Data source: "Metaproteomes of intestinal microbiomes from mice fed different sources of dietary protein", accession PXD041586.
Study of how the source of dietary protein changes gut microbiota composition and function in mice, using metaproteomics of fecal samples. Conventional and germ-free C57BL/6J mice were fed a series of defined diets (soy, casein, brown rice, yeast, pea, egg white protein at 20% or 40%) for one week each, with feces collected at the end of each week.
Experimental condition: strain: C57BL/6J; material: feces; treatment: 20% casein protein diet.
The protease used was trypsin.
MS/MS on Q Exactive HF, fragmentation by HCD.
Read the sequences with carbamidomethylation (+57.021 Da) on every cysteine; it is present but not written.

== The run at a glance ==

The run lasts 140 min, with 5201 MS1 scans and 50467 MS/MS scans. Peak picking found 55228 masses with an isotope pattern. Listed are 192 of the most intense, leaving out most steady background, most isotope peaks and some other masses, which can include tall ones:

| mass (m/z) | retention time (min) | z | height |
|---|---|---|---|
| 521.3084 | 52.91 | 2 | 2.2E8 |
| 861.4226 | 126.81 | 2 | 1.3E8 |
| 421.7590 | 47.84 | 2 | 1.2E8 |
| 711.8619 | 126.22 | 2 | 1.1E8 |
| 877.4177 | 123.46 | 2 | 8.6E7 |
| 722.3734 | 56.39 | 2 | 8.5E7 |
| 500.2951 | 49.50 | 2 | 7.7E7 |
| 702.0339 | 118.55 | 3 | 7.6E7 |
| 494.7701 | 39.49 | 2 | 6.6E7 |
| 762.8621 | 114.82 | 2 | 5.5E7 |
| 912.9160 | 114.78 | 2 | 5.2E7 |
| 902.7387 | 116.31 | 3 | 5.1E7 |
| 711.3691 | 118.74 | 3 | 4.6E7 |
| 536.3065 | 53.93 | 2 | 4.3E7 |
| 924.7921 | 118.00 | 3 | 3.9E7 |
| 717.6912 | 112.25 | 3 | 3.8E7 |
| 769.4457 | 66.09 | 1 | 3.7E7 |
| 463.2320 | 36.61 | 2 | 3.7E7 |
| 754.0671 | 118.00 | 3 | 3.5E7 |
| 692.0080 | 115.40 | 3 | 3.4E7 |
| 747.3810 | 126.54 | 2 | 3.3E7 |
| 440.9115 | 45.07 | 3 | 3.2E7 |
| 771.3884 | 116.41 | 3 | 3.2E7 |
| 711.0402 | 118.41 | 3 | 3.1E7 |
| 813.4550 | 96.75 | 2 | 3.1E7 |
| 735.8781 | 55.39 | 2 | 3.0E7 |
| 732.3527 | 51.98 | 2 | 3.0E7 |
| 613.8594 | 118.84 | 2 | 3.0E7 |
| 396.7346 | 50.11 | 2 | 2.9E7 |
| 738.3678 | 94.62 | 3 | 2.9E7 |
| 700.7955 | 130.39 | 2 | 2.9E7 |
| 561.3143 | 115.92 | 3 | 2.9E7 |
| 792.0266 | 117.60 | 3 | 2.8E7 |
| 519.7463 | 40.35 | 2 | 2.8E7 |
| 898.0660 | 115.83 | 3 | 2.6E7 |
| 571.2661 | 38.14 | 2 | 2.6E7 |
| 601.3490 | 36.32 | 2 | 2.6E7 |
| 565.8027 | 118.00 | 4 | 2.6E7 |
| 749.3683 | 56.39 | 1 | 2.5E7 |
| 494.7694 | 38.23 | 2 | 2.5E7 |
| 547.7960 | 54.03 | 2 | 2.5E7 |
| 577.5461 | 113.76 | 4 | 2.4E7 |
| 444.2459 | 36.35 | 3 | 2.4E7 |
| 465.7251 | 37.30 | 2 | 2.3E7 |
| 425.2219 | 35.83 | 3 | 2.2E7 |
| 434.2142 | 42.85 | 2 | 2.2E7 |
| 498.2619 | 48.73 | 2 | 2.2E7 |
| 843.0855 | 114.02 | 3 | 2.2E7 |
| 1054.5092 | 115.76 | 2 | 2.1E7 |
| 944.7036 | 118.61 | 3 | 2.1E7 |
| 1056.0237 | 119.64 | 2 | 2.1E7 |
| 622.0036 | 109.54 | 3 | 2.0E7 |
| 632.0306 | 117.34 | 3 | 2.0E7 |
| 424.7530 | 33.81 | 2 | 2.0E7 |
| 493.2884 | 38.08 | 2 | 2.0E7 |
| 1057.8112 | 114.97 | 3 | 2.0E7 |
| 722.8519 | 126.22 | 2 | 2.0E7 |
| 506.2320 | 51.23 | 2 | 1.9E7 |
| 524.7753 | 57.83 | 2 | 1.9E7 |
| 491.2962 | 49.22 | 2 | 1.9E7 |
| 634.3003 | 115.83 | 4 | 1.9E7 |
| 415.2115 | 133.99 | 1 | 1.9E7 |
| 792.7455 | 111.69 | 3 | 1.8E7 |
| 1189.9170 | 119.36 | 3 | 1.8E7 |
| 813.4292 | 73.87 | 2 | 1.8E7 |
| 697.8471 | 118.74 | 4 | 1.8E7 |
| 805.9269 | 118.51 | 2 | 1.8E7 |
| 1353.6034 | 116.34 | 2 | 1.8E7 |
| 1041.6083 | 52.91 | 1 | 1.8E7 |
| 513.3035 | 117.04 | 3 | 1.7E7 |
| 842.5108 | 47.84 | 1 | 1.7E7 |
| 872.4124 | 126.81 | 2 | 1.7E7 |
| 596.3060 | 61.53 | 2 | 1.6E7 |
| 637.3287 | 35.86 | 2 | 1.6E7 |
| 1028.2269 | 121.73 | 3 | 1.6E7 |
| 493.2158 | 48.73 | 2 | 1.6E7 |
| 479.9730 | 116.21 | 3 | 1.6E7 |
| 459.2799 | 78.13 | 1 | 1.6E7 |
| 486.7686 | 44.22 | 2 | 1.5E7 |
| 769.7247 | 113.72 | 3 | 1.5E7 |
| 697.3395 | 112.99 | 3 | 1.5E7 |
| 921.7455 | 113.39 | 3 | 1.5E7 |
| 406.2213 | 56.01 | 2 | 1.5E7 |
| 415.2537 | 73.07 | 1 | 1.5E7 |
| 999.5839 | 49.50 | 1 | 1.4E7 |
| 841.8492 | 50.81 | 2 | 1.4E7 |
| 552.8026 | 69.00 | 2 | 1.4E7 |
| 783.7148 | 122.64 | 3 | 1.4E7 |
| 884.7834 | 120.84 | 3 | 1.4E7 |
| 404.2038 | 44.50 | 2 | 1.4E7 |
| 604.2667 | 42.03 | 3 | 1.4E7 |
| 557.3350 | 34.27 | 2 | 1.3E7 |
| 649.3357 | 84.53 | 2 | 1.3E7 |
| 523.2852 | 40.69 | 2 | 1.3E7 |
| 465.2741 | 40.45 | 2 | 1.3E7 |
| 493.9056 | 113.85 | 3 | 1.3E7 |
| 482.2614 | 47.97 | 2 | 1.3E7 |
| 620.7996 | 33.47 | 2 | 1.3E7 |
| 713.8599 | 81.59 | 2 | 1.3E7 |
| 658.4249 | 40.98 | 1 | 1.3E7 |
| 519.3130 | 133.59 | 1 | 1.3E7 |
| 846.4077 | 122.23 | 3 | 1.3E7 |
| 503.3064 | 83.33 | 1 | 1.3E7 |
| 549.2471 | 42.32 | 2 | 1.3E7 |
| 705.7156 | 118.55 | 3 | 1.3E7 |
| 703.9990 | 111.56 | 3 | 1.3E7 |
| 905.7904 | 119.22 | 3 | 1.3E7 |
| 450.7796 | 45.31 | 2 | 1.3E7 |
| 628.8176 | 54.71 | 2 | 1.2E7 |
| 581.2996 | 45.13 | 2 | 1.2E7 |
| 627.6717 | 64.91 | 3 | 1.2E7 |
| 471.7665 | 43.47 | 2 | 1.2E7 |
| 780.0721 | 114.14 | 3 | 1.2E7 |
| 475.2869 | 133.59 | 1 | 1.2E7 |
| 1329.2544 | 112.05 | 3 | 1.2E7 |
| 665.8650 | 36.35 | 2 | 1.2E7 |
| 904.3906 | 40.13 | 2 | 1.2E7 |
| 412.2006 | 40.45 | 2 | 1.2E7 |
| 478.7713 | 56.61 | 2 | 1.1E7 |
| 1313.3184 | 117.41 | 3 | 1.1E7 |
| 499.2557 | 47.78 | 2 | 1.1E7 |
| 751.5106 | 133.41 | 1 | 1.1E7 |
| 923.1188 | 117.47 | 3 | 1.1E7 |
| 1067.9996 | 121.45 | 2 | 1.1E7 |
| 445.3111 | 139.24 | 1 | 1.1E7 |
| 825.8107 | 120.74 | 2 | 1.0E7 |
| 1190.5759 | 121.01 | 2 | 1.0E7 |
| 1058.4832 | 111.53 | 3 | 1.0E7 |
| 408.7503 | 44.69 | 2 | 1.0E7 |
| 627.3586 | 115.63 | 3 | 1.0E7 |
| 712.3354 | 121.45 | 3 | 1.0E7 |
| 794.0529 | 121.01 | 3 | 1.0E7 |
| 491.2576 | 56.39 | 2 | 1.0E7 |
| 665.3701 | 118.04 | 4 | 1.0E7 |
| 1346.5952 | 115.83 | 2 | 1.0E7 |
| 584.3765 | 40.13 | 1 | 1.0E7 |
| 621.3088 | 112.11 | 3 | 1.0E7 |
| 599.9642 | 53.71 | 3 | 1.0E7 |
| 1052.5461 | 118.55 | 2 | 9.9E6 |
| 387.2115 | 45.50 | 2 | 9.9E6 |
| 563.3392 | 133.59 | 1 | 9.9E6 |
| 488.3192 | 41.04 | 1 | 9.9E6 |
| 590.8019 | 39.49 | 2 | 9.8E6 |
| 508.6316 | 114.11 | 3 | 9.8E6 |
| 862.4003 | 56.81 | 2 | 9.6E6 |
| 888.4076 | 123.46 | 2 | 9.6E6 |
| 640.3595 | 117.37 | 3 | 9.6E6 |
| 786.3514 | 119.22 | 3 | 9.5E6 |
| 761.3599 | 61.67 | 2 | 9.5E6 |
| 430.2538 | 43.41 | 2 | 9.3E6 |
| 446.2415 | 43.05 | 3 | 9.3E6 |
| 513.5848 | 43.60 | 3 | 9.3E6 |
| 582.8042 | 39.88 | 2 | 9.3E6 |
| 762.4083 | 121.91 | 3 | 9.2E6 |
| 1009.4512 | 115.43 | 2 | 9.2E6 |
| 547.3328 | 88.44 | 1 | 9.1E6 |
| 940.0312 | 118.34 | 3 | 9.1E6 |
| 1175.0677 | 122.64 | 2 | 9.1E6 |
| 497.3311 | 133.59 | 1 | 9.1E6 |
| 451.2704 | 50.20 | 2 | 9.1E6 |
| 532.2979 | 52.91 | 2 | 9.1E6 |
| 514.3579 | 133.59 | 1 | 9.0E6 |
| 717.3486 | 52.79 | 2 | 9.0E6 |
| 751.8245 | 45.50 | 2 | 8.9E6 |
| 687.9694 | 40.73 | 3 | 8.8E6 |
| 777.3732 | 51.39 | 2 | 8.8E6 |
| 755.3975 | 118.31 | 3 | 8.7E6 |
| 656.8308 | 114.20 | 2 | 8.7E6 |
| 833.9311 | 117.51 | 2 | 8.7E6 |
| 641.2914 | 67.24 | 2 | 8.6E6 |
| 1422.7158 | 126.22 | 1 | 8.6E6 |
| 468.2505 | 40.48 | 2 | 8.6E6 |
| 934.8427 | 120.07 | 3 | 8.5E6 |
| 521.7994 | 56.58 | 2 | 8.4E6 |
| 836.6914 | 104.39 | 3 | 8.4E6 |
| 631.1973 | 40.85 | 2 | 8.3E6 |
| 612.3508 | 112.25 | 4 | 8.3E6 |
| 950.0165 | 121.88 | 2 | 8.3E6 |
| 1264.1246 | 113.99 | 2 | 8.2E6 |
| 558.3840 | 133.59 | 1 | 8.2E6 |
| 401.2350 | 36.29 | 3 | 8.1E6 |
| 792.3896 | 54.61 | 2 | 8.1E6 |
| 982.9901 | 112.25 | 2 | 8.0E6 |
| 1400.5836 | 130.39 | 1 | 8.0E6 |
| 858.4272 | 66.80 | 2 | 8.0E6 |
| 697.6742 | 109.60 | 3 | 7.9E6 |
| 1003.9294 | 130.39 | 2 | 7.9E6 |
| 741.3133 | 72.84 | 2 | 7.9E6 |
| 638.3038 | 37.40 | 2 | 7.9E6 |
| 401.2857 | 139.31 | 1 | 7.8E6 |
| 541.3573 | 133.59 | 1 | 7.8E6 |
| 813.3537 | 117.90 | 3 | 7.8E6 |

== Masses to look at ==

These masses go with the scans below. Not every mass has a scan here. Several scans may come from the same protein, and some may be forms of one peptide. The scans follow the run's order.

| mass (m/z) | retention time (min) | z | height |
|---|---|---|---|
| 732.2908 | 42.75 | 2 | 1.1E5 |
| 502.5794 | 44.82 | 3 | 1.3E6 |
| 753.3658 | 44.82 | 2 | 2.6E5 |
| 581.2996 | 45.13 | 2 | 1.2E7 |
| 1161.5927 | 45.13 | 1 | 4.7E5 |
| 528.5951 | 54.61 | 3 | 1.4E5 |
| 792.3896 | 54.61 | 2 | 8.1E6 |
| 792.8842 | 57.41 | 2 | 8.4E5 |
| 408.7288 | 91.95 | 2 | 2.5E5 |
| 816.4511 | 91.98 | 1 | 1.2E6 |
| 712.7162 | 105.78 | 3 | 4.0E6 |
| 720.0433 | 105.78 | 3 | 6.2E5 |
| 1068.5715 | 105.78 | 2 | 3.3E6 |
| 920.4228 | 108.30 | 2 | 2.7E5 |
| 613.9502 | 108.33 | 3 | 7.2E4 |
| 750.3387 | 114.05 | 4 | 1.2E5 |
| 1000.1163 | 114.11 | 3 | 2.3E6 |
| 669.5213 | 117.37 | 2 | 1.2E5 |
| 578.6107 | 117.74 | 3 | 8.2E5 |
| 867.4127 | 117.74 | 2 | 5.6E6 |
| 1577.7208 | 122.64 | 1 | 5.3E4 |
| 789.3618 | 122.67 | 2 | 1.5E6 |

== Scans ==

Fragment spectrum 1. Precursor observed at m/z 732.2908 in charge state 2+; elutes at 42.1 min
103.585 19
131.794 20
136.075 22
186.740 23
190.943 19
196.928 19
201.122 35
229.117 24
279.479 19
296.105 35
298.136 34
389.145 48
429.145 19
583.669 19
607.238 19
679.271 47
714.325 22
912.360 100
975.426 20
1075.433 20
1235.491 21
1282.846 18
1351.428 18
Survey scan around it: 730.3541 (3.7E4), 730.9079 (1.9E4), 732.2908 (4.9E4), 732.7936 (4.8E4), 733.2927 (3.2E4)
Ion assignments: 912.36 -> y9, 1075.43 -> y10, 229.12 -> b2, 389.15 -> b3, 201.12 -> a2, 136.08 -> Imm-Y
Rank 1: IDCYPDEHGASEA
Conf.: more likely than not
Source protein: Sucrase-isomaltase, intestinal (Mgam, A0A571BF69, Mus musculus), if the peptide is right

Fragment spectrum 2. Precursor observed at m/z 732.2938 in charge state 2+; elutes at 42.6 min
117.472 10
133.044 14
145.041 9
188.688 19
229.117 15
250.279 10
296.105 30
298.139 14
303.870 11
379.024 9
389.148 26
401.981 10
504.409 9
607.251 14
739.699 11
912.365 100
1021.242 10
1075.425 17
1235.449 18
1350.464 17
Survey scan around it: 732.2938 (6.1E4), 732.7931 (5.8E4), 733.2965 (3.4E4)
Ion assignments: 912.37 -> y9, 1075.43 -> y10, 1235.45 -> y11, 1350.46 -> y12, 229.12 -> b2, 389.15 -> b3, 133.04 -> Imm-C(cam)
Rank 1: IDCYPDEHGASEA
Conf.: more likely than not
Source protein: Sucrase-isomaltase, intestinal (Mgam, A0A571BF69, Mus musculus), if the peptide is right

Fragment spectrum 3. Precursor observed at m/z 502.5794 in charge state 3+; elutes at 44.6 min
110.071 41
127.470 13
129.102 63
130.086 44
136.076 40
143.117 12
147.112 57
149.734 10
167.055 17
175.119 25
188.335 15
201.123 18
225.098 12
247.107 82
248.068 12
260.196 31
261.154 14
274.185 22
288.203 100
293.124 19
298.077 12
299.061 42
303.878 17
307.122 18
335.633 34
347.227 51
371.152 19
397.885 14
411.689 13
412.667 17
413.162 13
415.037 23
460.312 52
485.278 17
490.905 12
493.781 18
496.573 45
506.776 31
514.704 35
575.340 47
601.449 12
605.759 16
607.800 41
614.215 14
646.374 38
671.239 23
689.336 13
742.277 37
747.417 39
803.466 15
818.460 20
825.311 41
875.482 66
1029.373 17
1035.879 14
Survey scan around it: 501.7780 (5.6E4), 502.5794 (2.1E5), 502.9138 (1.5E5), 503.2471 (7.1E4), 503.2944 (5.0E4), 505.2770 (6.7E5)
Ion assignments: 147.11 -> y1, 260.20 -> y2, 347.23 -> y3, 460.31 -> y4, 575.34 -> y5, 646.37 -> y6, 747.42 -> y7, 818.46 -> y8, 875.48 -> y9, 506.78 -> y10 2+, 607.80 -> y12 2+, 689.34 -> y13 2+, 129.10 -> y1-H2O, 130.09 -> y1-NH3, 614.22 -> b5-NH3, 307.12 -> b5-H2O 2+, 671.24 -> b6-NH3, 335.63 -> b6-H2O 2+, 742.28 -> b7-NH3, 371.15 -> b7-H2O 2+, 514.70 -> b10-H2O 2+, 496.57 -> prec-H2O 3+, 201.12 -> internal IS, 225.10 -> internal SH, 110.07 -> Imm-H, 136.08 -> Imm-Y
Rank 1: QYDSHGATADISLK
Conf.: almost certain
Source protein: Sucrase-isomaltase, intestinal (Mgam, A0A571BF69, Mus musculus)

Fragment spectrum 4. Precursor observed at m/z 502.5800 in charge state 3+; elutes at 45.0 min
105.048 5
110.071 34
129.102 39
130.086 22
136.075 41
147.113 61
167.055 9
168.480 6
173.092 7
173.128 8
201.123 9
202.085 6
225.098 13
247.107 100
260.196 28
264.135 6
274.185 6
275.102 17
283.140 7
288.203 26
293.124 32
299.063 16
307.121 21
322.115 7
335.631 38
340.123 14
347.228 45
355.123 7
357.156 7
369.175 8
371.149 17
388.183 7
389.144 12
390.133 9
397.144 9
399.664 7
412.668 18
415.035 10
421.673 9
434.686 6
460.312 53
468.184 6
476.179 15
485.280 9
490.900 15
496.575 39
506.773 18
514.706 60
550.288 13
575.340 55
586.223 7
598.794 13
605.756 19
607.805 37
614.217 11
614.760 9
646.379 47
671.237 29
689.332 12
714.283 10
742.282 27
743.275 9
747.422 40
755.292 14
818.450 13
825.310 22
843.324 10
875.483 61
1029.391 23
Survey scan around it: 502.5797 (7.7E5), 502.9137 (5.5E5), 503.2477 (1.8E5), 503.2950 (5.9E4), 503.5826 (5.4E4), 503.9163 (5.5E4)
Same precursor as scan 3 and at about the same time. Recurring here: scan 3's y5, y6, y7, y8, y9, y10 2+, y12 2+ and y13 2+.
Ion assignments: 147.11 -> y1, 260.20 -> y2, 347.23 -> y3, 460.31 -> y4, 575.34 -> y5, 646.38 -> y6, 747.42 -> y7, 818.45 -> y8, 875.48 -> y9, 506.77 -> y10 2+, 550.29 -> y11 2+, 607.81 -> y12 2+, 689.33 -> y13 2+, 129.10 -> y1-H2O, 130.09 -> y1-NH3, 598.79 -> y12-H2O 2+, 275.10 -> b2-NH3, 389.14 -> b3-H2O, 390.13 -> b3-NH3, 476.18 -> b4-H2O, 614.22 -> b5-NH3, 307.12 -> b5-H2O 2+, 671.24 -> b6-NH3, 335.63 -> b6-H2O 2+, 742.28 -> b7-NH3, 371.15 -> b7-H2O 2+, 843.32 -> b8-NH3, 421.67 -> b8-H2O 2+, 1029.39 -> b10-NH3, 514.71 -> b10-H2O 2+, 614.76 -> b12-H2O 2+, 264.14 -> a2, 496.58 -> prec-H2O 3+, 173.09 -> internal AT, 173.13 -> internal IS-CO, 201.12 -> internal IS, 225.10 -> internal SH, 322.12 -> internal DSH-H2O, 340.12 -> internal DSH, 397.14 -> internal DSHG, 110.07 -> Imm-H, 136.08 -> Imm-Y
Rank 1: QYDSHGATADISLK
Conf.: almost certain
Source protein: Sucrase-isomaltase, intestinal (Mgam, A0A571BF69, Mus musculus)

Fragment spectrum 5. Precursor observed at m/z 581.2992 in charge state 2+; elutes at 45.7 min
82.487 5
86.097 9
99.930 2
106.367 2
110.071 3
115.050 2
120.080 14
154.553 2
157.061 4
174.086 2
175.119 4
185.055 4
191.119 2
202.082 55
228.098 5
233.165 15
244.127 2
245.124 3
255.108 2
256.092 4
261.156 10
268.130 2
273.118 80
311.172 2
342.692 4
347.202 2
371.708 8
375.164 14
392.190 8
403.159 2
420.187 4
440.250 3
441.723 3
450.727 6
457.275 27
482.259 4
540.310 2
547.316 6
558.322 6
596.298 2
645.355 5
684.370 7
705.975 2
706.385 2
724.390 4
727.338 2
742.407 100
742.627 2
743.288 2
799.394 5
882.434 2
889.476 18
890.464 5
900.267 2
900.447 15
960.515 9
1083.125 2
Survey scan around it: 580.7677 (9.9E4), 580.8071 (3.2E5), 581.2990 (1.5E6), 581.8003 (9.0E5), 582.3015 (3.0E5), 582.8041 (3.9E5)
Ion assignments: 261.16 -> y2, 457.28 -> y4, 558.32 -> y5, 645.36 -> y6, 742.41 -> y7, 371.71 -> y7 2+, 889.48 -> y8, 960.52 -> y9, 202.08 -> b2, 273.12 -> b3, 420.19 -> b4, 244.13 -> y2-NH3, 440.25 -> y4-NH3, 540.31 -> y5-H2O, 724.39 -> y7-H2O, 185.06 -> b2-NH3, 255.11 -> b3-H2O, 256.09 -> b3-NH3, 403.16 -> b4-NH3, 174.09 -> a2, 245.12 -> a3, 392.19 -> a4, 311.17 -> internal PVN, 482.26 -> internal PSTPV, 120.08 -> Imm-F
Rank 1: SNAFPSTPVNK
Conf.: almost certain
Source protein: Sucrase-isomaltase, intestinal (Mgam, A0A571BF69, Mus musculus)

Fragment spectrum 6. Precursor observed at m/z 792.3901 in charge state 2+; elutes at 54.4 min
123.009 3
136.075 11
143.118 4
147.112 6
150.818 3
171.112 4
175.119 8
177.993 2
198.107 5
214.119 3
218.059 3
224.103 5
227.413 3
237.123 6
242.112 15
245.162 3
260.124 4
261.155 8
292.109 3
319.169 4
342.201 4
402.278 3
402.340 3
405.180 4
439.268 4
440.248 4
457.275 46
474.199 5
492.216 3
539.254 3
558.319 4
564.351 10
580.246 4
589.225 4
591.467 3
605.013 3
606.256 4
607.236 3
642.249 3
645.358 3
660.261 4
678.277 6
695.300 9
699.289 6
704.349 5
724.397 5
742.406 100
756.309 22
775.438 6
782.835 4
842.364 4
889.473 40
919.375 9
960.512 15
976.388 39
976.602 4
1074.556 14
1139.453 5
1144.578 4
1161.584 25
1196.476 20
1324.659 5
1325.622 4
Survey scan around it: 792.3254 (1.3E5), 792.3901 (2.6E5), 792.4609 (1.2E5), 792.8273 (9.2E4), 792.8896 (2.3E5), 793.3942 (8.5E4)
Against scan 5, the neutral mass is about 422.18 Da heavier. The peaks in common include that scan's y2, y4, y5, y6, y7, y8 and y9. Shifted by that mass: scan 5's b3 to 695.30 (b7 here), b4 to 842.36 (b8 here).
Ion assignments: 147.11 -> y1, 261.16 -> y2, 457.28 -> y4, 558.32 -> y5, 645.36 -> y6, 742.41 -> y7, 889.47 -> y8, 960.51 -> y9, 1074.56 -> y10, 1161.58 -> y11, 1324.66 -> y12, 260.12 -> b3, 695.30 -> b7, 842.36 -> b8, 439.27 -> y4-H2O, 440.25 -> y4-NH3, 724.40 -> y7-H2O, 704.35 -> y13-H2O 2+, 242.11 -> b3-H2O, 405.18 -> b4-H2O, 606.26 -> b6-H2O, 607.24 -> b6-NH3, 678.28 -> b7-NH3, 214.12 -> internal VN, 136.08 -> Imm-Y
Rank 1: ASTYSNAFPSTPVNK
Conf.: almost certain
Source protein: Sucrase-isomaltase, intestinal (Mgam, A0A571BF69, Mus musculus)
Probable co-eluting peptide: GLGCGYGYGCGYGSR, charge 2, m/z 792.32; its peaks: 171.11 -> b2, 175.12 -> y1, 319.17 -> y3, 539.25 -> y5, 699.29 -> y6, 756.31 -> y7, 919.38 -> y8, 976.39 -> y9, 1139.45 -> y10, 1196.48 -> y11

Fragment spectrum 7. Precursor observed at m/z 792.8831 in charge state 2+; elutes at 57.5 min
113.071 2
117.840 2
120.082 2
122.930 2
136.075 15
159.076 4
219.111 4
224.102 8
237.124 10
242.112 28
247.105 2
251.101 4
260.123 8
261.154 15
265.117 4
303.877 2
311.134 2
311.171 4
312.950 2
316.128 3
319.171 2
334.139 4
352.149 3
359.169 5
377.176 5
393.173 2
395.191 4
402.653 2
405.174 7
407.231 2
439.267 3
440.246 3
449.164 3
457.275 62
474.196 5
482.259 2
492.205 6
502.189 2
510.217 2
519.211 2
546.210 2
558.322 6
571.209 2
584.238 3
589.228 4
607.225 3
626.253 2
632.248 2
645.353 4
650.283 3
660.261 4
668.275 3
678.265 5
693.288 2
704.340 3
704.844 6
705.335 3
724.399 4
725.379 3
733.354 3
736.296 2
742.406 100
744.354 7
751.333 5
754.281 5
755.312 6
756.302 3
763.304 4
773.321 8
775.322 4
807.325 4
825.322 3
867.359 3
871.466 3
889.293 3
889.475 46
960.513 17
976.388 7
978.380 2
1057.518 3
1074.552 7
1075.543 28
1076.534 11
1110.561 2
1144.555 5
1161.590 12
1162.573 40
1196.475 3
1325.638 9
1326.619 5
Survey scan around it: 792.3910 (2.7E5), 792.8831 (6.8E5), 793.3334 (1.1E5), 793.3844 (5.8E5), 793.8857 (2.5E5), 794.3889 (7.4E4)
Against scan 6, the neutral mass is about 0.99 Da heavier. The peaks in common include scan 6's b3, y2, y4, y5, y6, y7, y8 and y9. Moved by the same mass: scan 6's y10 to 1075.54, y11 to 1162.57, y12 to 1325.64.
Ion assignments: 261.15 -> y2, 457.28 -> y4, 558.32 -> y5, 645.35 -> y6, 742.41 -> y7, 889.48 -> y8, 960.51 -> y9, 1075.54 -> y10, 1162.57 -> y11, 1325.64 -> y12, 159.08 -> b2, 260.12 -> b3, 510.22 -> b5, 439.27 -> y4-H2O, 440.25 -> y4-NH3, 724.40 -> y7-H2O, 725.38 -> y7-NH3, 871.47 -> y8-H2O, 1057.52 -> y10-H2O, 1144.56 -> y11-H2O, 704.84 -> y13-H2O 2+, 705.34 -> y13-NH3 2+, 242.11 -> b3-H2O, 405.17 -> b4-H2O, 492.21 -> b5-H2O, 678.27 -> b7-H2O, 219.11 -> internal AF, 237.12 -> internal TY-CO, 247.11 -> internal TY-H2O, 251.10 -> internal YS, 265.12 -> internal TY, 311.17 -> internal PVN, 334.14 -> internal N[Deamidated]AF, 352.15 -> internal STY, 482.26 -> internal PSTPV, 120.08 -> Imm-F, 136.08 -> Imm-Y
Rank 1: ASTYSN[Deamidated]AFPSTPVNK
Conf.: almost certain
Source protein: Sucrase-isomaltase, intestinal (Mgam, A0A571BF69, Mus musculus)

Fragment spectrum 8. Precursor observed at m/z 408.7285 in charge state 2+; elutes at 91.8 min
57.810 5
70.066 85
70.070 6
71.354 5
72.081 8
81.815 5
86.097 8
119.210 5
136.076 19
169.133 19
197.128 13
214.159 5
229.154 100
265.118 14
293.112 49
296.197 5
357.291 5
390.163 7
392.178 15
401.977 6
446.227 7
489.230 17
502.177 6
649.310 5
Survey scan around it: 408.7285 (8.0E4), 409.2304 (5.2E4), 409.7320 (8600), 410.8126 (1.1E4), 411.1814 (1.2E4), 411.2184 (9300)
Ion assignments: 229.15 -> y2, 293.11 -> b2, 392.18 -> b3, 489.23 -> b4, 265.12 -> a2, 169.13 -> internal VP-CO, 197.13 -> internal VP, 296.20 -> internal VPV, 70.07 -> Imm-P, 72.08 -> Imm-V, 86.10 -> Imm-L/I, 136.08 -> Imm-Y
Rank 1: YEVPVPL
Conf.: highly likely
Source protein: Sucrase-isomaltase, intestinal (Mgam, A0A571BF69, Mus musculus)

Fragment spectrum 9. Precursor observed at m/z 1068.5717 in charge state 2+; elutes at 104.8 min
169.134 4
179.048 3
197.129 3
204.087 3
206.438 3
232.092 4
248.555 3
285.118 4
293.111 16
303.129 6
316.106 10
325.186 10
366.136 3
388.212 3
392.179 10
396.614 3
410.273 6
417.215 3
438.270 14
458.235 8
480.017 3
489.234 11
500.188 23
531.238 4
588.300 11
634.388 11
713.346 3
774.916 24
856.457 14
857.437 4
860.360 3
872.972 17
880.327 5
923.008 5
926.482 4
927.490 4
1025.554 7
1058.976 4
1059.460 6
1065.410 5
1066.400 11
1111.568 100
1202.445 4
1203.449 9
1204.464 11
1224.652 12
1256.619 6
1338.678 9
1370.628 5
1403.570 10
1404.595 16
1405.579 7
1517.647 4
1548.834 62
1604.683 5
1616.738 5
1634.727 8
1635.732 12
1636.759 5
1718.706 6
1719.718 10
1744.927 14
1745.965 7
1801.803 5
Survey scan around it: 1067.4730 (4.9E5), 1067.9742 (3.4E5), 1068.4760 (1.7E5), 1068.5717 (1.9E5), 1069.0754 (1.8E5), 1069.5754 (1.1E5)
Against scan 8, the neutral mass is about 1319.69 Da heavier. The peaks in common include that scan's b2, b3 and b4. Moved by the same mass: scan 8's y2 to 1548.83 (y15 here).
Ion assignments: 458.24 -> y4, 856.46 -> y8, 927.49 -> y9, 1111.57 -> y11, 1224.65 -> y12, 1338.68 -> y13, 1548.83 -> y15, 774.92 -> y15 2+, 1744.93 -> y17, 872.97 -> y17 2+, 293.11 -> b2, 392.18 -> b3, 489.23 -> b4, 588.30 -> b5, 1025.55 -> b9, 169.13 -> internal VP-CO, 197.13 -> internal VP, 325.19 -> internal PLN, 438.27 -> internal PLNI, 634.39 -> internal PVPLNI
Rank 1: YEVPVPLNIPSAPLSTPEGR
Conf.: almost certain
Source protein: Sucrase-isomaltase, intestinal (Mgam, A0A571BF69, Mus musculus)

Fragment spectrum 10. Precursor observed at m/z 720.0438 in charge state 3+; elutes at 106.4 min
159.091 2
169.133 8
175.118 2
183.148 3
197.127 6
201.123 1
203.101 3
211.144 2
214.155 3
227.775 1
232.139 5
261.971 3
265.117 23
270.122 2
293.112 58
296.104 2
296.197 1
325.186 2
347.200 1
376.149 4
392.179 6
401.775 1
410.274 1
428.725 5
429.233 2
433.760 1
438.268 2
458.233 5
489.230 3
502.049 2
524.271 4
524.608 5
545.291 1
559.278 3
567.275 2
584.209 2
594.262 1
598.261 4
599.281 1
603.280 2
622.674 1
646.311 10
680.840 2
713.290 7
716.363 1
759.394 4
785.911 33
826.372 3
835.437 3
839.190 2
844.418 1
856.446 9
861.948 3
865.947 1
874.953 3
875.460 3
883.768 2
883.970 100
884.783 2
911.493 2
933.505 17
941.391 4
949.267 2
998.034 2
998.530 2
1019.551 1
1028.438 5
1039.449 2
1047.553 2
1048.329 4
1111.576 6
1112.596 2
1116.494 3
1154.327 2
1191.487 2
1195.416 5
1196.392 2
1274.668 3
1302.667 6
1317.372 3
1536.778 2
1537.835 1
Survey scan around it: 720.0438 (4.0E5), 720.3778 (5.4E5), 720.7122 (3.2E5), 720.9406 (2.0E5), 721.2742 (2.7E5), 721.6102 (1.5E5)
Ion assignments: none made
Rank 1: no peptide assigned

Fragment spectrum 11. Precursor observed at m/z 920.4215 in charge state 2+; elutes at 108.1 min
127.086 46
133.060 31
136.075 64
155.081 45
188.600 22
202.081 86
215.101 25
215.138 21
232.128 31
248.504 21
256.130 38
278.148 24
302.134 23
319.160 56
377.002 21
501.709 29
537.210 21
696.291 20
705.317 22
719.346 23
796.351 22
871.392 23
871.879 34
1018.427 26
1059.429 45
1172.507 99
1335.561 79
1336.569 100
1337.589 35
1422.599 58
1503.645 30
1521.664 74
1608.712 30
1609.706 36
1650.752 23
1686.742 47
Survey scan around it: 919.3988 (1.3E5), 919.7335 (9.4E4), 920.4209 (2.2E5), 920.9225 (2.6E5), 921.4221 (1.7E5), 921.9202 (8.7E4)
Ion assignments: 232.13 -> y2, 319.16 -> y3, 155.08 -> b2, 1059.43 -> b9, 1172.51 -> b10, 1335.56 -> b11, 1422.60 -> b12, 1521.66 -> b13, 1608.71 -> b14, 215.10 -> y2-NH3, 302.13 -> y3-NH3, 1503.65 -> b13-H2O, 127.09 -> a2, 202.08 -> internal SN, 136.08 -> Imm-Y, 1336.57 -> b11 13C, 1609.71 -> b14 13C
Rank 1: GPPCYFAHELYSVSNV
Conf.: highly likely
Source protein: Sucrase-isomaltase, intestinal (Mgam, A0A571BF69, Mus musculus)

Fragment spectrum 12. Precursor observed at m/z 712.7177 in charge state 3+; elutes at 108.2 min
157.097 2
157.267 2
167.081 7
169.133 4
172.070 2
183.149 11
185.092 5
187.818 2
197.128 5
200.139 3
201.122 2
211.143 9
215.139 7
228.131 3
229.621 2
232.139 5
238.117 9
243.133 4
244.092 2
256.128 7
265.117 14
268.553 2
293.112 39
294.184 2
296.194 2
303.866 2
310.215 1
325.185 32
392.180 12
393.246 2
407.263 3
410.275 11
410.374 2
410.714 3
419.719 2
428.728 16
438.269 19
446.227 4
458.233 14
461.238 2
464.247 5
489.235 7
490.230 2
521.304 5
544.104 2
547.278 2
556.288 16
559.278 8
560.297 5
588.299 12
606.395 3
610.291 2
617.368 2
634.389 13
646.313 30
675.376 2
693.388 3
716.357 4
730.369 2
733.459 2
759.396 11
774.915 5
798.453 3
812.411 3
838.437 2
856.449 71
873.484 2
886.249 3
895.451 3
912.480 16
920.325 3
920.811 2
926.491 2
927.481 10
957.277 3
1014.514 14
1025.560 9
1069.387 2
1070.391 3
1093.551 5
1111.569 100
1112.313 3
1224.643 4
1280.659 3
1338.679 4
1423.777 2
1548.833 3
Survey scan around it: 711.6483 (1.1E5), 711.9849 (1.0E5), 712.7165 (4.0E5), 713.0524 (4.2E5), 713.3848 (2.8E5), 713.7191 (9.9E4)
The same neutral mass as scan 9, in a different charge state, but 3 min later. The peaks in common include that scan's y4, y8, y9, y11, y12, y13, y15 and y15 2+.
Ion assignments: 232.14 -> y2, 458.23 -> y4, 229.62 -> y4 2+, 559.28 -> y5, 646.31 -> y6, 759.40 -> y7, 856.45 -> y8, 428.73 -> y8 2+, 927.48 -> y9, 464.25 -> y9 2+, 1014.51 -> y10, 1111.57 -> y11, 556.29 -> y11 2+, 1224.64 -> y12, 1338.68 -> y13, 1548.83 -> y15, 774.92 -> y15 2+, 293.11 -> b2, 392.18 -> b3, 489.24 -> b4, 588.30 -> b5, 912.48 -> b8, 1025.56 -> b9, 838.44 -> y8-H2O, 419.72 -> y8-H2O 2+, 1093.55 -> y11-H2O, 547.28 -> y11-H2O 2+, 895.45 -> b8-NH3, 265.12 -> a2, 461.24 -> a4, 157.10 -> internal PS-CO, 167.08 -> internal PS-H2O, 169.13 -> internal VP-CO, 183.15 -> internal PL-CO, 185.09 -> internal PS, 197.13 -> internal VP, 200.14 -> internal LN-CO, 201.12 -> internal LS, 211.14 -> internal PL, 228.13 -> internal LN, 238.12 -> internal PSA-H2O, 256.13 -> internal PSA, 296.19 -> internal VPV, 325.19 -> internal PLN, 393.25 -> internal VPVP, 407.26 -> internal PVPL, 438.27 -> internal PLNI, 521.30 -> internal PVPLN, 634.39 -> internal PVPLNI
Rank 1: YEVPVPLNIPSAPLSTPEGR
Conf.: almost certain
Source protein: Sucrase-isomaltase, intestinal (Mgam, A0A571BF69, Mus musculus)

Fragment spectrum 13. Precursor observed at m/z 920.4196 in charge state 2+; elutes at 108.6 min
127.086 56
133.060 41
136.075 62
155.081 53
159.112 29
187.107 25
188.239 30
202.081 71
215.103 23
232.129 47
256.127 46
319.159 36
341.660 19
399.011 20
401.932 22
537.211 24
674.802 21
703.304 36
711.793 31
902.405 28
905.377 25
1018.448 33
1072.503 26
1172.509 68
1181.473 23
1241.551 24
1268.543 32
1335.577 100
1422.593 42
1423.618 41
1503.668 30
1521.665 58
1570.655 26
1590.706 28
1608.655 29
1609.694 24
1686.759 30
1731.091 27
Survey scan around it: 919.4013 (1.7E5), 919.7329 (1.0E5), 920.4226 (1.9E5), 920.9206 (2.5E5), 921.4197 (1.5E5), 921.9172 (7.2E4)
The same precursor as scan 11 and at about the same time. Recurring here: scan 11's b2, b10, b11, b12, b13, y2 and y3.
Ion assignments: 232.13 -> y2, 319.16 -> y3, 155.08 -> b2, 1172.51 -> b10, 1335.58 -> b11, 1422.59 -> b12, 711.79 -> b12 2+, 1521.67 -> b13, 215.10 -> y2-NH3, 1503.67 -> b13-H2O, 1590.71 -> b14-H2O, 127.09 -> a2, 159.11 -> internal SV-CO, 187.11 -> internal SV, 202.08 -> internal SN, 136.08 -> Imm-Y
Rank 1: GPPCYFAHELYSVSNV
Conf.: highly likely
Source protein: Sucrase-isomaltase, intestinal (Mgam, A0A571BF69, Mus musculus)

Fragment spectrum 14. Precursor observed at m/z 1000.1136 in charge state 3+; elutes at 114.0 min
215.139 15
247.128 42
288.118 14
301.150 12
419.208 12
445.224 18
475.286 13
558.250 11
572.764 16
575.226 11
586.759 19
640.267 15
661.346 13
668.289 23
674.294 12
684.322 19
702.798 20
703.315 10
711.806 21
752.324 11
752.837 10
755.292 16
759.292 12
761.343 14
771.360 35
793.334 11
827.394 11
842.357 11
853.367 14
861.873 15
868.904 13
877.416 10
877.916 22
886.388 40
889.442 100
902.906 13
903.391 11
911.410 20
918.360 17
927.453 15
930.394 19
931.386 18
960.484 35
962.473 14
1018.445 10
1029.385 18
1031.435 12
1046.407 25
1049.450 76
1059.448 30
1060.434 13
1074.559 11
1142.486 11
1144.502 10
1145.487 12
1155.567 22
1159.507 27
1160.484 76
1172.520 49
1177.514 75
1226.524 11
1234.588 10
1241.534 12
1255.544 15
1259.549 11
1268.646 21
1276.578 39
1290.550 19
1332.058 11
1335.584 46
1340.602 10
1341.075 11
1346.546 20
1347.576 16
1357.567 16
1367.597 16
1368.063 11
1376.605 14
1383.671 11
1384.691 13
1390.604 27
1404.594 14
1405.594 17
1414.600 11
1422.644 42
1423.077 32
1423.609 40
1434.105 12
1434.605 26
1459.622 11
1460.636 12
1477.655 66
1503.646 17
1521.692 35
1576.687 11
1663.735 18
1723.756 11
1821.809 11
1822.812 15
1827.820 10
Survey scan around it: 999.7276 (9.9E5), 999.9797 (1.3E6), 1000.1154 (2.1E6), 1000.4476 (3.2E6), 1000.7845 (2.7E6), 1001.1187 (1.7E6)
Compared with scan 11, the neutral mass is about 1158.49 Da heavier. The peaks in common include that scan's b9, b10, b11 and b13. Shifted by that mass: scan 11's y2 to 1390.60 (y13 here), y3 to 1477.66 (y14 here).
Ion assignments: 247.13 -> y2, 419.21 -> y4, 684.32 -> y7, 771.36 -> y8, 886.39 -> y9, 1049.45 -> y10, 1177.51 -> y11, 1276.58 -> y12, 1390.60 -> y13, 1477.66 -> y14, 1663.74 -> y16, 1422.64 -> y25 2+, 575.23 -> b5, 793.33 -> b7, 930.39 -> b8, 1059.45 -> b9, 1172.52 -> b10, 586.76 -> b10 2+, 1335.58 -> b11, 668.29 -> b11 2+, 711.81 -> b12 2+, 1521.69 -> b13, 761.34 -> b13 2+, 861.87 -> b15 2+, 1821.81 -> b16, 911.41 -> b16 2+, 1226.52 -> b21 2+, 1290.55 -> b23 2+, 1341.08 -> b24 2+, 1376.61 -> b25 2+, 1434.11 -> b26 2+, 1031.44 -> y10-H2O, 1159.51 -> y11-H2O, 1160.48 -> y11-NH3, 1259.55 -> y12-NH3, 1459.62 -> y14-H2O, 1460.64 -> y14-NH3, 1404.59 -> b12-H2O, 702.80 -> b12-H2O 2+, 1503.65 -> b13-H2O, 853.37 -> b15-NH3 2+, 902.91 -> b16-NH3 2+, 1367.60 -> b25-H2O 2+, 288.12 -> internal TAD, 301.15 -> internal VSN, 1405.59 -> b12-H2O 13C, 1434.61 -> b26 2+ 13C, 1822.81 -> b16 13C
Rank 1: GPPCYFAHELYSVSNVQYDSHGATADI
Conf.: almost certain
Source protein: Sucrase-isomaltase, intestinal (Mgam, A0A571BF69, Mus musculus)

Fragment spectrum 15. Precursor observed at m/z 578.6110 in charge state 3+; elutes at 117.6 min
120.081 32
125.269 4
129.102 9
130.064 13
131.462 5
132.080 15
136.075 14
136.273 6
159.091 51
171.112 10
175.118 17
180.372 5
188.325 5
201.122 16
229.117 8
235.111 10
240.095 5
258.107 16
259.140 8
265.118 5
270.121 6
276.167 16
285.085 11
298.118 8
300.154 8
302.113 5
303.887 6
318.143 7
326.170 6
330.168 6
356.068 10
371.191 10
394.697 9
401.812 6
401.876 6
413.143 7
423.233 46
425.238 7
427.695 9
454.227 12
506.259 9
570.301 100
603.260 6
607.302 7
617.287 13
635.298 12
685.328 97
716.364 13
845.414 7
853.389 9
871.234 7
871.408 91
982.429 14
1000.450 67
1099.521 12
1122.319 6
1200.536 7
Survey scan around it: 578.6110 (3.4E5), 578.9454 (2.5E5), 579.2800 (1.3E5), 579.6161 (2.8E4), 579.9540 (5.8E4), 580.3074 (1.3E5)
Ion assignments: 175.12 -> y1, 276.17 -> y2, 423.23 -> y3, 570.30 -> y4, 685.33 -> y5, 871.41 -> y6, 1000.45 -> y7, 1099.52 -> y8, 171.11 -> b2, 300.15 -> b3, 371.19 -> b4, 635.30 -> b6, 259.14 -> y2-NH3, 853.39 -> y6-H2O, 427.70 -> y6-NH3 2+, 982.43 -> y7-H2O, 617.29 -> b6-H2O, 716.36 -> b7-H2O, 607.30 -> a6, 201.12 -> internal TV, 229.12 -> internal VE, 240.10 -> internal GEA-H2O, 258.11 -> internal GEA, 265.12 -> internal YT, 302.11 -> internal WD, 120.08 -> Imm-F, 136.08 -> Imm-Y, 159.09 -> Imm-W
Rank 1: LGEAYTVEWDFFTR
Conf.: almost certain
Source protein: Sucrase-isomaltase, intestinal (Mgam, A0A571BF69, Mus musculus)

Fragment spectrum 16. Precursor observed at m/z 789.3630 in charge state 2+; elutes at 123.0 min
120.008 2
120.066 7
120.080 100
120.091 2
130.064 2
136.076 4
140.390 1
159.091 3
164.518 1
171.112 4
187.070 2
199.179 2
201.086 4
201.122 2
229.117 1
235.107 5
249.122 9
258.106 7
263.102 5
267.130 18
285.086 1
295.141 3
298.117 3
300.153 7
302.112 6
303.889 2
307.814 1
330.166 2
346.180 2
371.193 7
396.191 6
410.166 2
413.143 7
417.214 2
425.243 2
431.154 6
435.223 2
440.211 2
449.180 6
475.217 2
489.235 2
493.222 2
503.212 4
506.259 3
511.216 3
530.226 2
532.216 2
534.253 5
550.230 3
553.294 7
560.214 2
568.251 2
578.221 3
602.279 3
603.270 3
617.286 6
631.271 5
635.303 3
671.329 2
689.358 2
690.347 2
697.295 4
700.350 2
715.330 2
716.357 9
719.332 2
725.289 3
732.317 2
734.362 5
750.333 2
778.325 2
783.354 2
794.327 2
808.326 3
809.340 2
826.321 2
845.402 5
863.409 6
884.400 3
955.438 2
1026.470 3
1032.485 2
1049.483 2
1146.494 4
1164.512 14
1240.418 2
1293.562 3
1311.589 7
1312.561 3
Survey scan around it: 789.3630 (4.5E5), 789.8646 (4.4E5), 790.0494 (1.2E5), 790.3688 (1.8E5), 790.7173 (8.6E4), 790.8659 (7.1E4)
Against scan 15, the neutral mass is about 156.10 Da lighter. The peaks in common include scan 15's b2, b3, b4 and b6. Shifted by that mass: scan 15's y2 to 120.07 (y1 here), y3 to 267.13 (y2 here).
Ion assignments: 120.07 -> y1, 267.13 -> y2, 171.11 -> b2, 300.15 -> b3, 371.19 -> b4, 534.25 -> b5, 635.30 -> b6, 734.36 -> b7, 863.41 -> b8, 1049.48 -> b9, 1164.51 -> b10, 1311.59 -> b11, 249.12 -> y2-H2O, 396.19 -> y3-H2O, 511.22 -> y4-H2O, 697.30 -> y5-H2O, 826.32 -> y6-H2O, 1026.47 -> y8-H2O, 617.29 -> b6-H2O, 716.36 -> b7-H2O, 845.40 -> b8-H2O, 1146.49 -> b10-H2O, 1293.56 -> b11-H2O, 506.26 -> a5, 187.07 -> internal GE, 201.09 -> internal EA, 201.12 -> internal TV, 229.12 -> internal VE, 235.11 -> internal AY, 258.11 -> internal GEA, 263.10 -> internal DF, 295.14 -> internal FF, 302.11 -> internal WD, 330.17 -> internal TVE, 410.17 -> internal DFF, 413.14 -> internal EWD-H2O, 431.15 -> internal EWD, 435.22 -> internal AYTV, 449.18 -> internal WDF, 578.22 -> internal EWDF, 120.08 -> Imm-F, 136.08 -> Imm-Y, 159.09 -> Imm-W
Rank 1: LGEAYTVEWDFFT
Conf.: almost certain
Source protein: Sucrase-isomaltase, intestinal (Mgam, A0A571BF69, Mus musculus)

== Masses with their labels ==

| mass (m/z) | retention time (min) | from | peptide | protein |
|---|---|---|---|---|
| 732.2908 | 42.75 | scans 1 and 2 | IDCYPDEHGASEA (uncertain) | Mgam, if the peptide is right |
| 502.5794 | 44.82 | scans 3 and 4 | QYDSHGATADISLK | Mgam |
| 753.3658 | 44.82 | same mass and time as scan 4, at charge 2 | QYDSHGATADISLK | Mgam |
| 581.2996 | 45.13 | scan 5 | SNAFPSTPVNK | Mgam |
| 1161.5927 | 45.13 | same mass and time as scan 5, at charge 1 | SNAFPSTPVNK | Mgam |
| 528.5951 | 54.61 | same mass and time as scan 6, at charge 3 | ASTYSNAFPSTPVNK | Mgam |
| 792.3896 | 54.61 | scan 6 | ASTYSNAFPSTPVNK | Mgam |
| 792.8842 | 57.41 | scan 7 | ASTYSN[Deamidated]AFPSTPVNK | Mgam |
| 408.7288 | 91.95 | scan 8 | YEVPVPL | Mgam |
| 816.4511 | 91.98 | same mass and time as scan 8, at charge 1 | YEVPVPL | Mgam |
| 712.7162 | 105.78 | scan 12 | YEVPVPLNIPSAPLSTPEGR | Mgam |
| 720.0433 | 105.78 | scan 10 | unknown | - |
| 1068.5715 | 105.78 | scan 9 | YEVPVPLNIPSAPLSTPEGR | Mgam |
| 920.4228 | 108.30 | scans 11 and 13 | GPPCYFAHELYSVSNV | Mgam |
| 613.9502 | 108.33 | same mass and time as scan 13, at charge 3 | GPPCYFAHELYSVSNV | Mgam |
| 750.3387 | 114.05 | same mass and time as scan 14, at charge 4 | GPPCYFAHELYSVSNVQYDSHGATADI | Mgam |
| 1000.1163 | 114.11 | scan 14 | GPPCYFAHELYSVSNVQYDSHGATADI | Mgam |
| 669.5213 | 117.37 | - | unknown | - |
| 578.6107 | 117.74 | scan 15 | LGEAYTVEWDFFTR | Mgam |
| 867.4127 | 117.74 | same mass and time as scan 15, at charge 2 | LGEAYTVEWDFFTR | Mgam |
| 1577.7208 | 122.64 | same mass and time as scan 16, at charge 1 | LGEAYTVEWDFFT | Mgam |
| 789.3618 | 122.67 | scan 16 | LGEAYTVEWDFFT | Mgam |

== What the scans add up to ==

- Scans 3, 4, 5, 6, 7, 8, 9, 11, 12, 13, 14, 15 and 16: 9 peptides of Sucrase-isomaltase, intestinal (Mgam, A0A571BF69, Mus musculus). These scans cover residues 920-933, 967-1011 and 1036-1055 of its 3616 residues. Scans 1 and 2 may belong here too.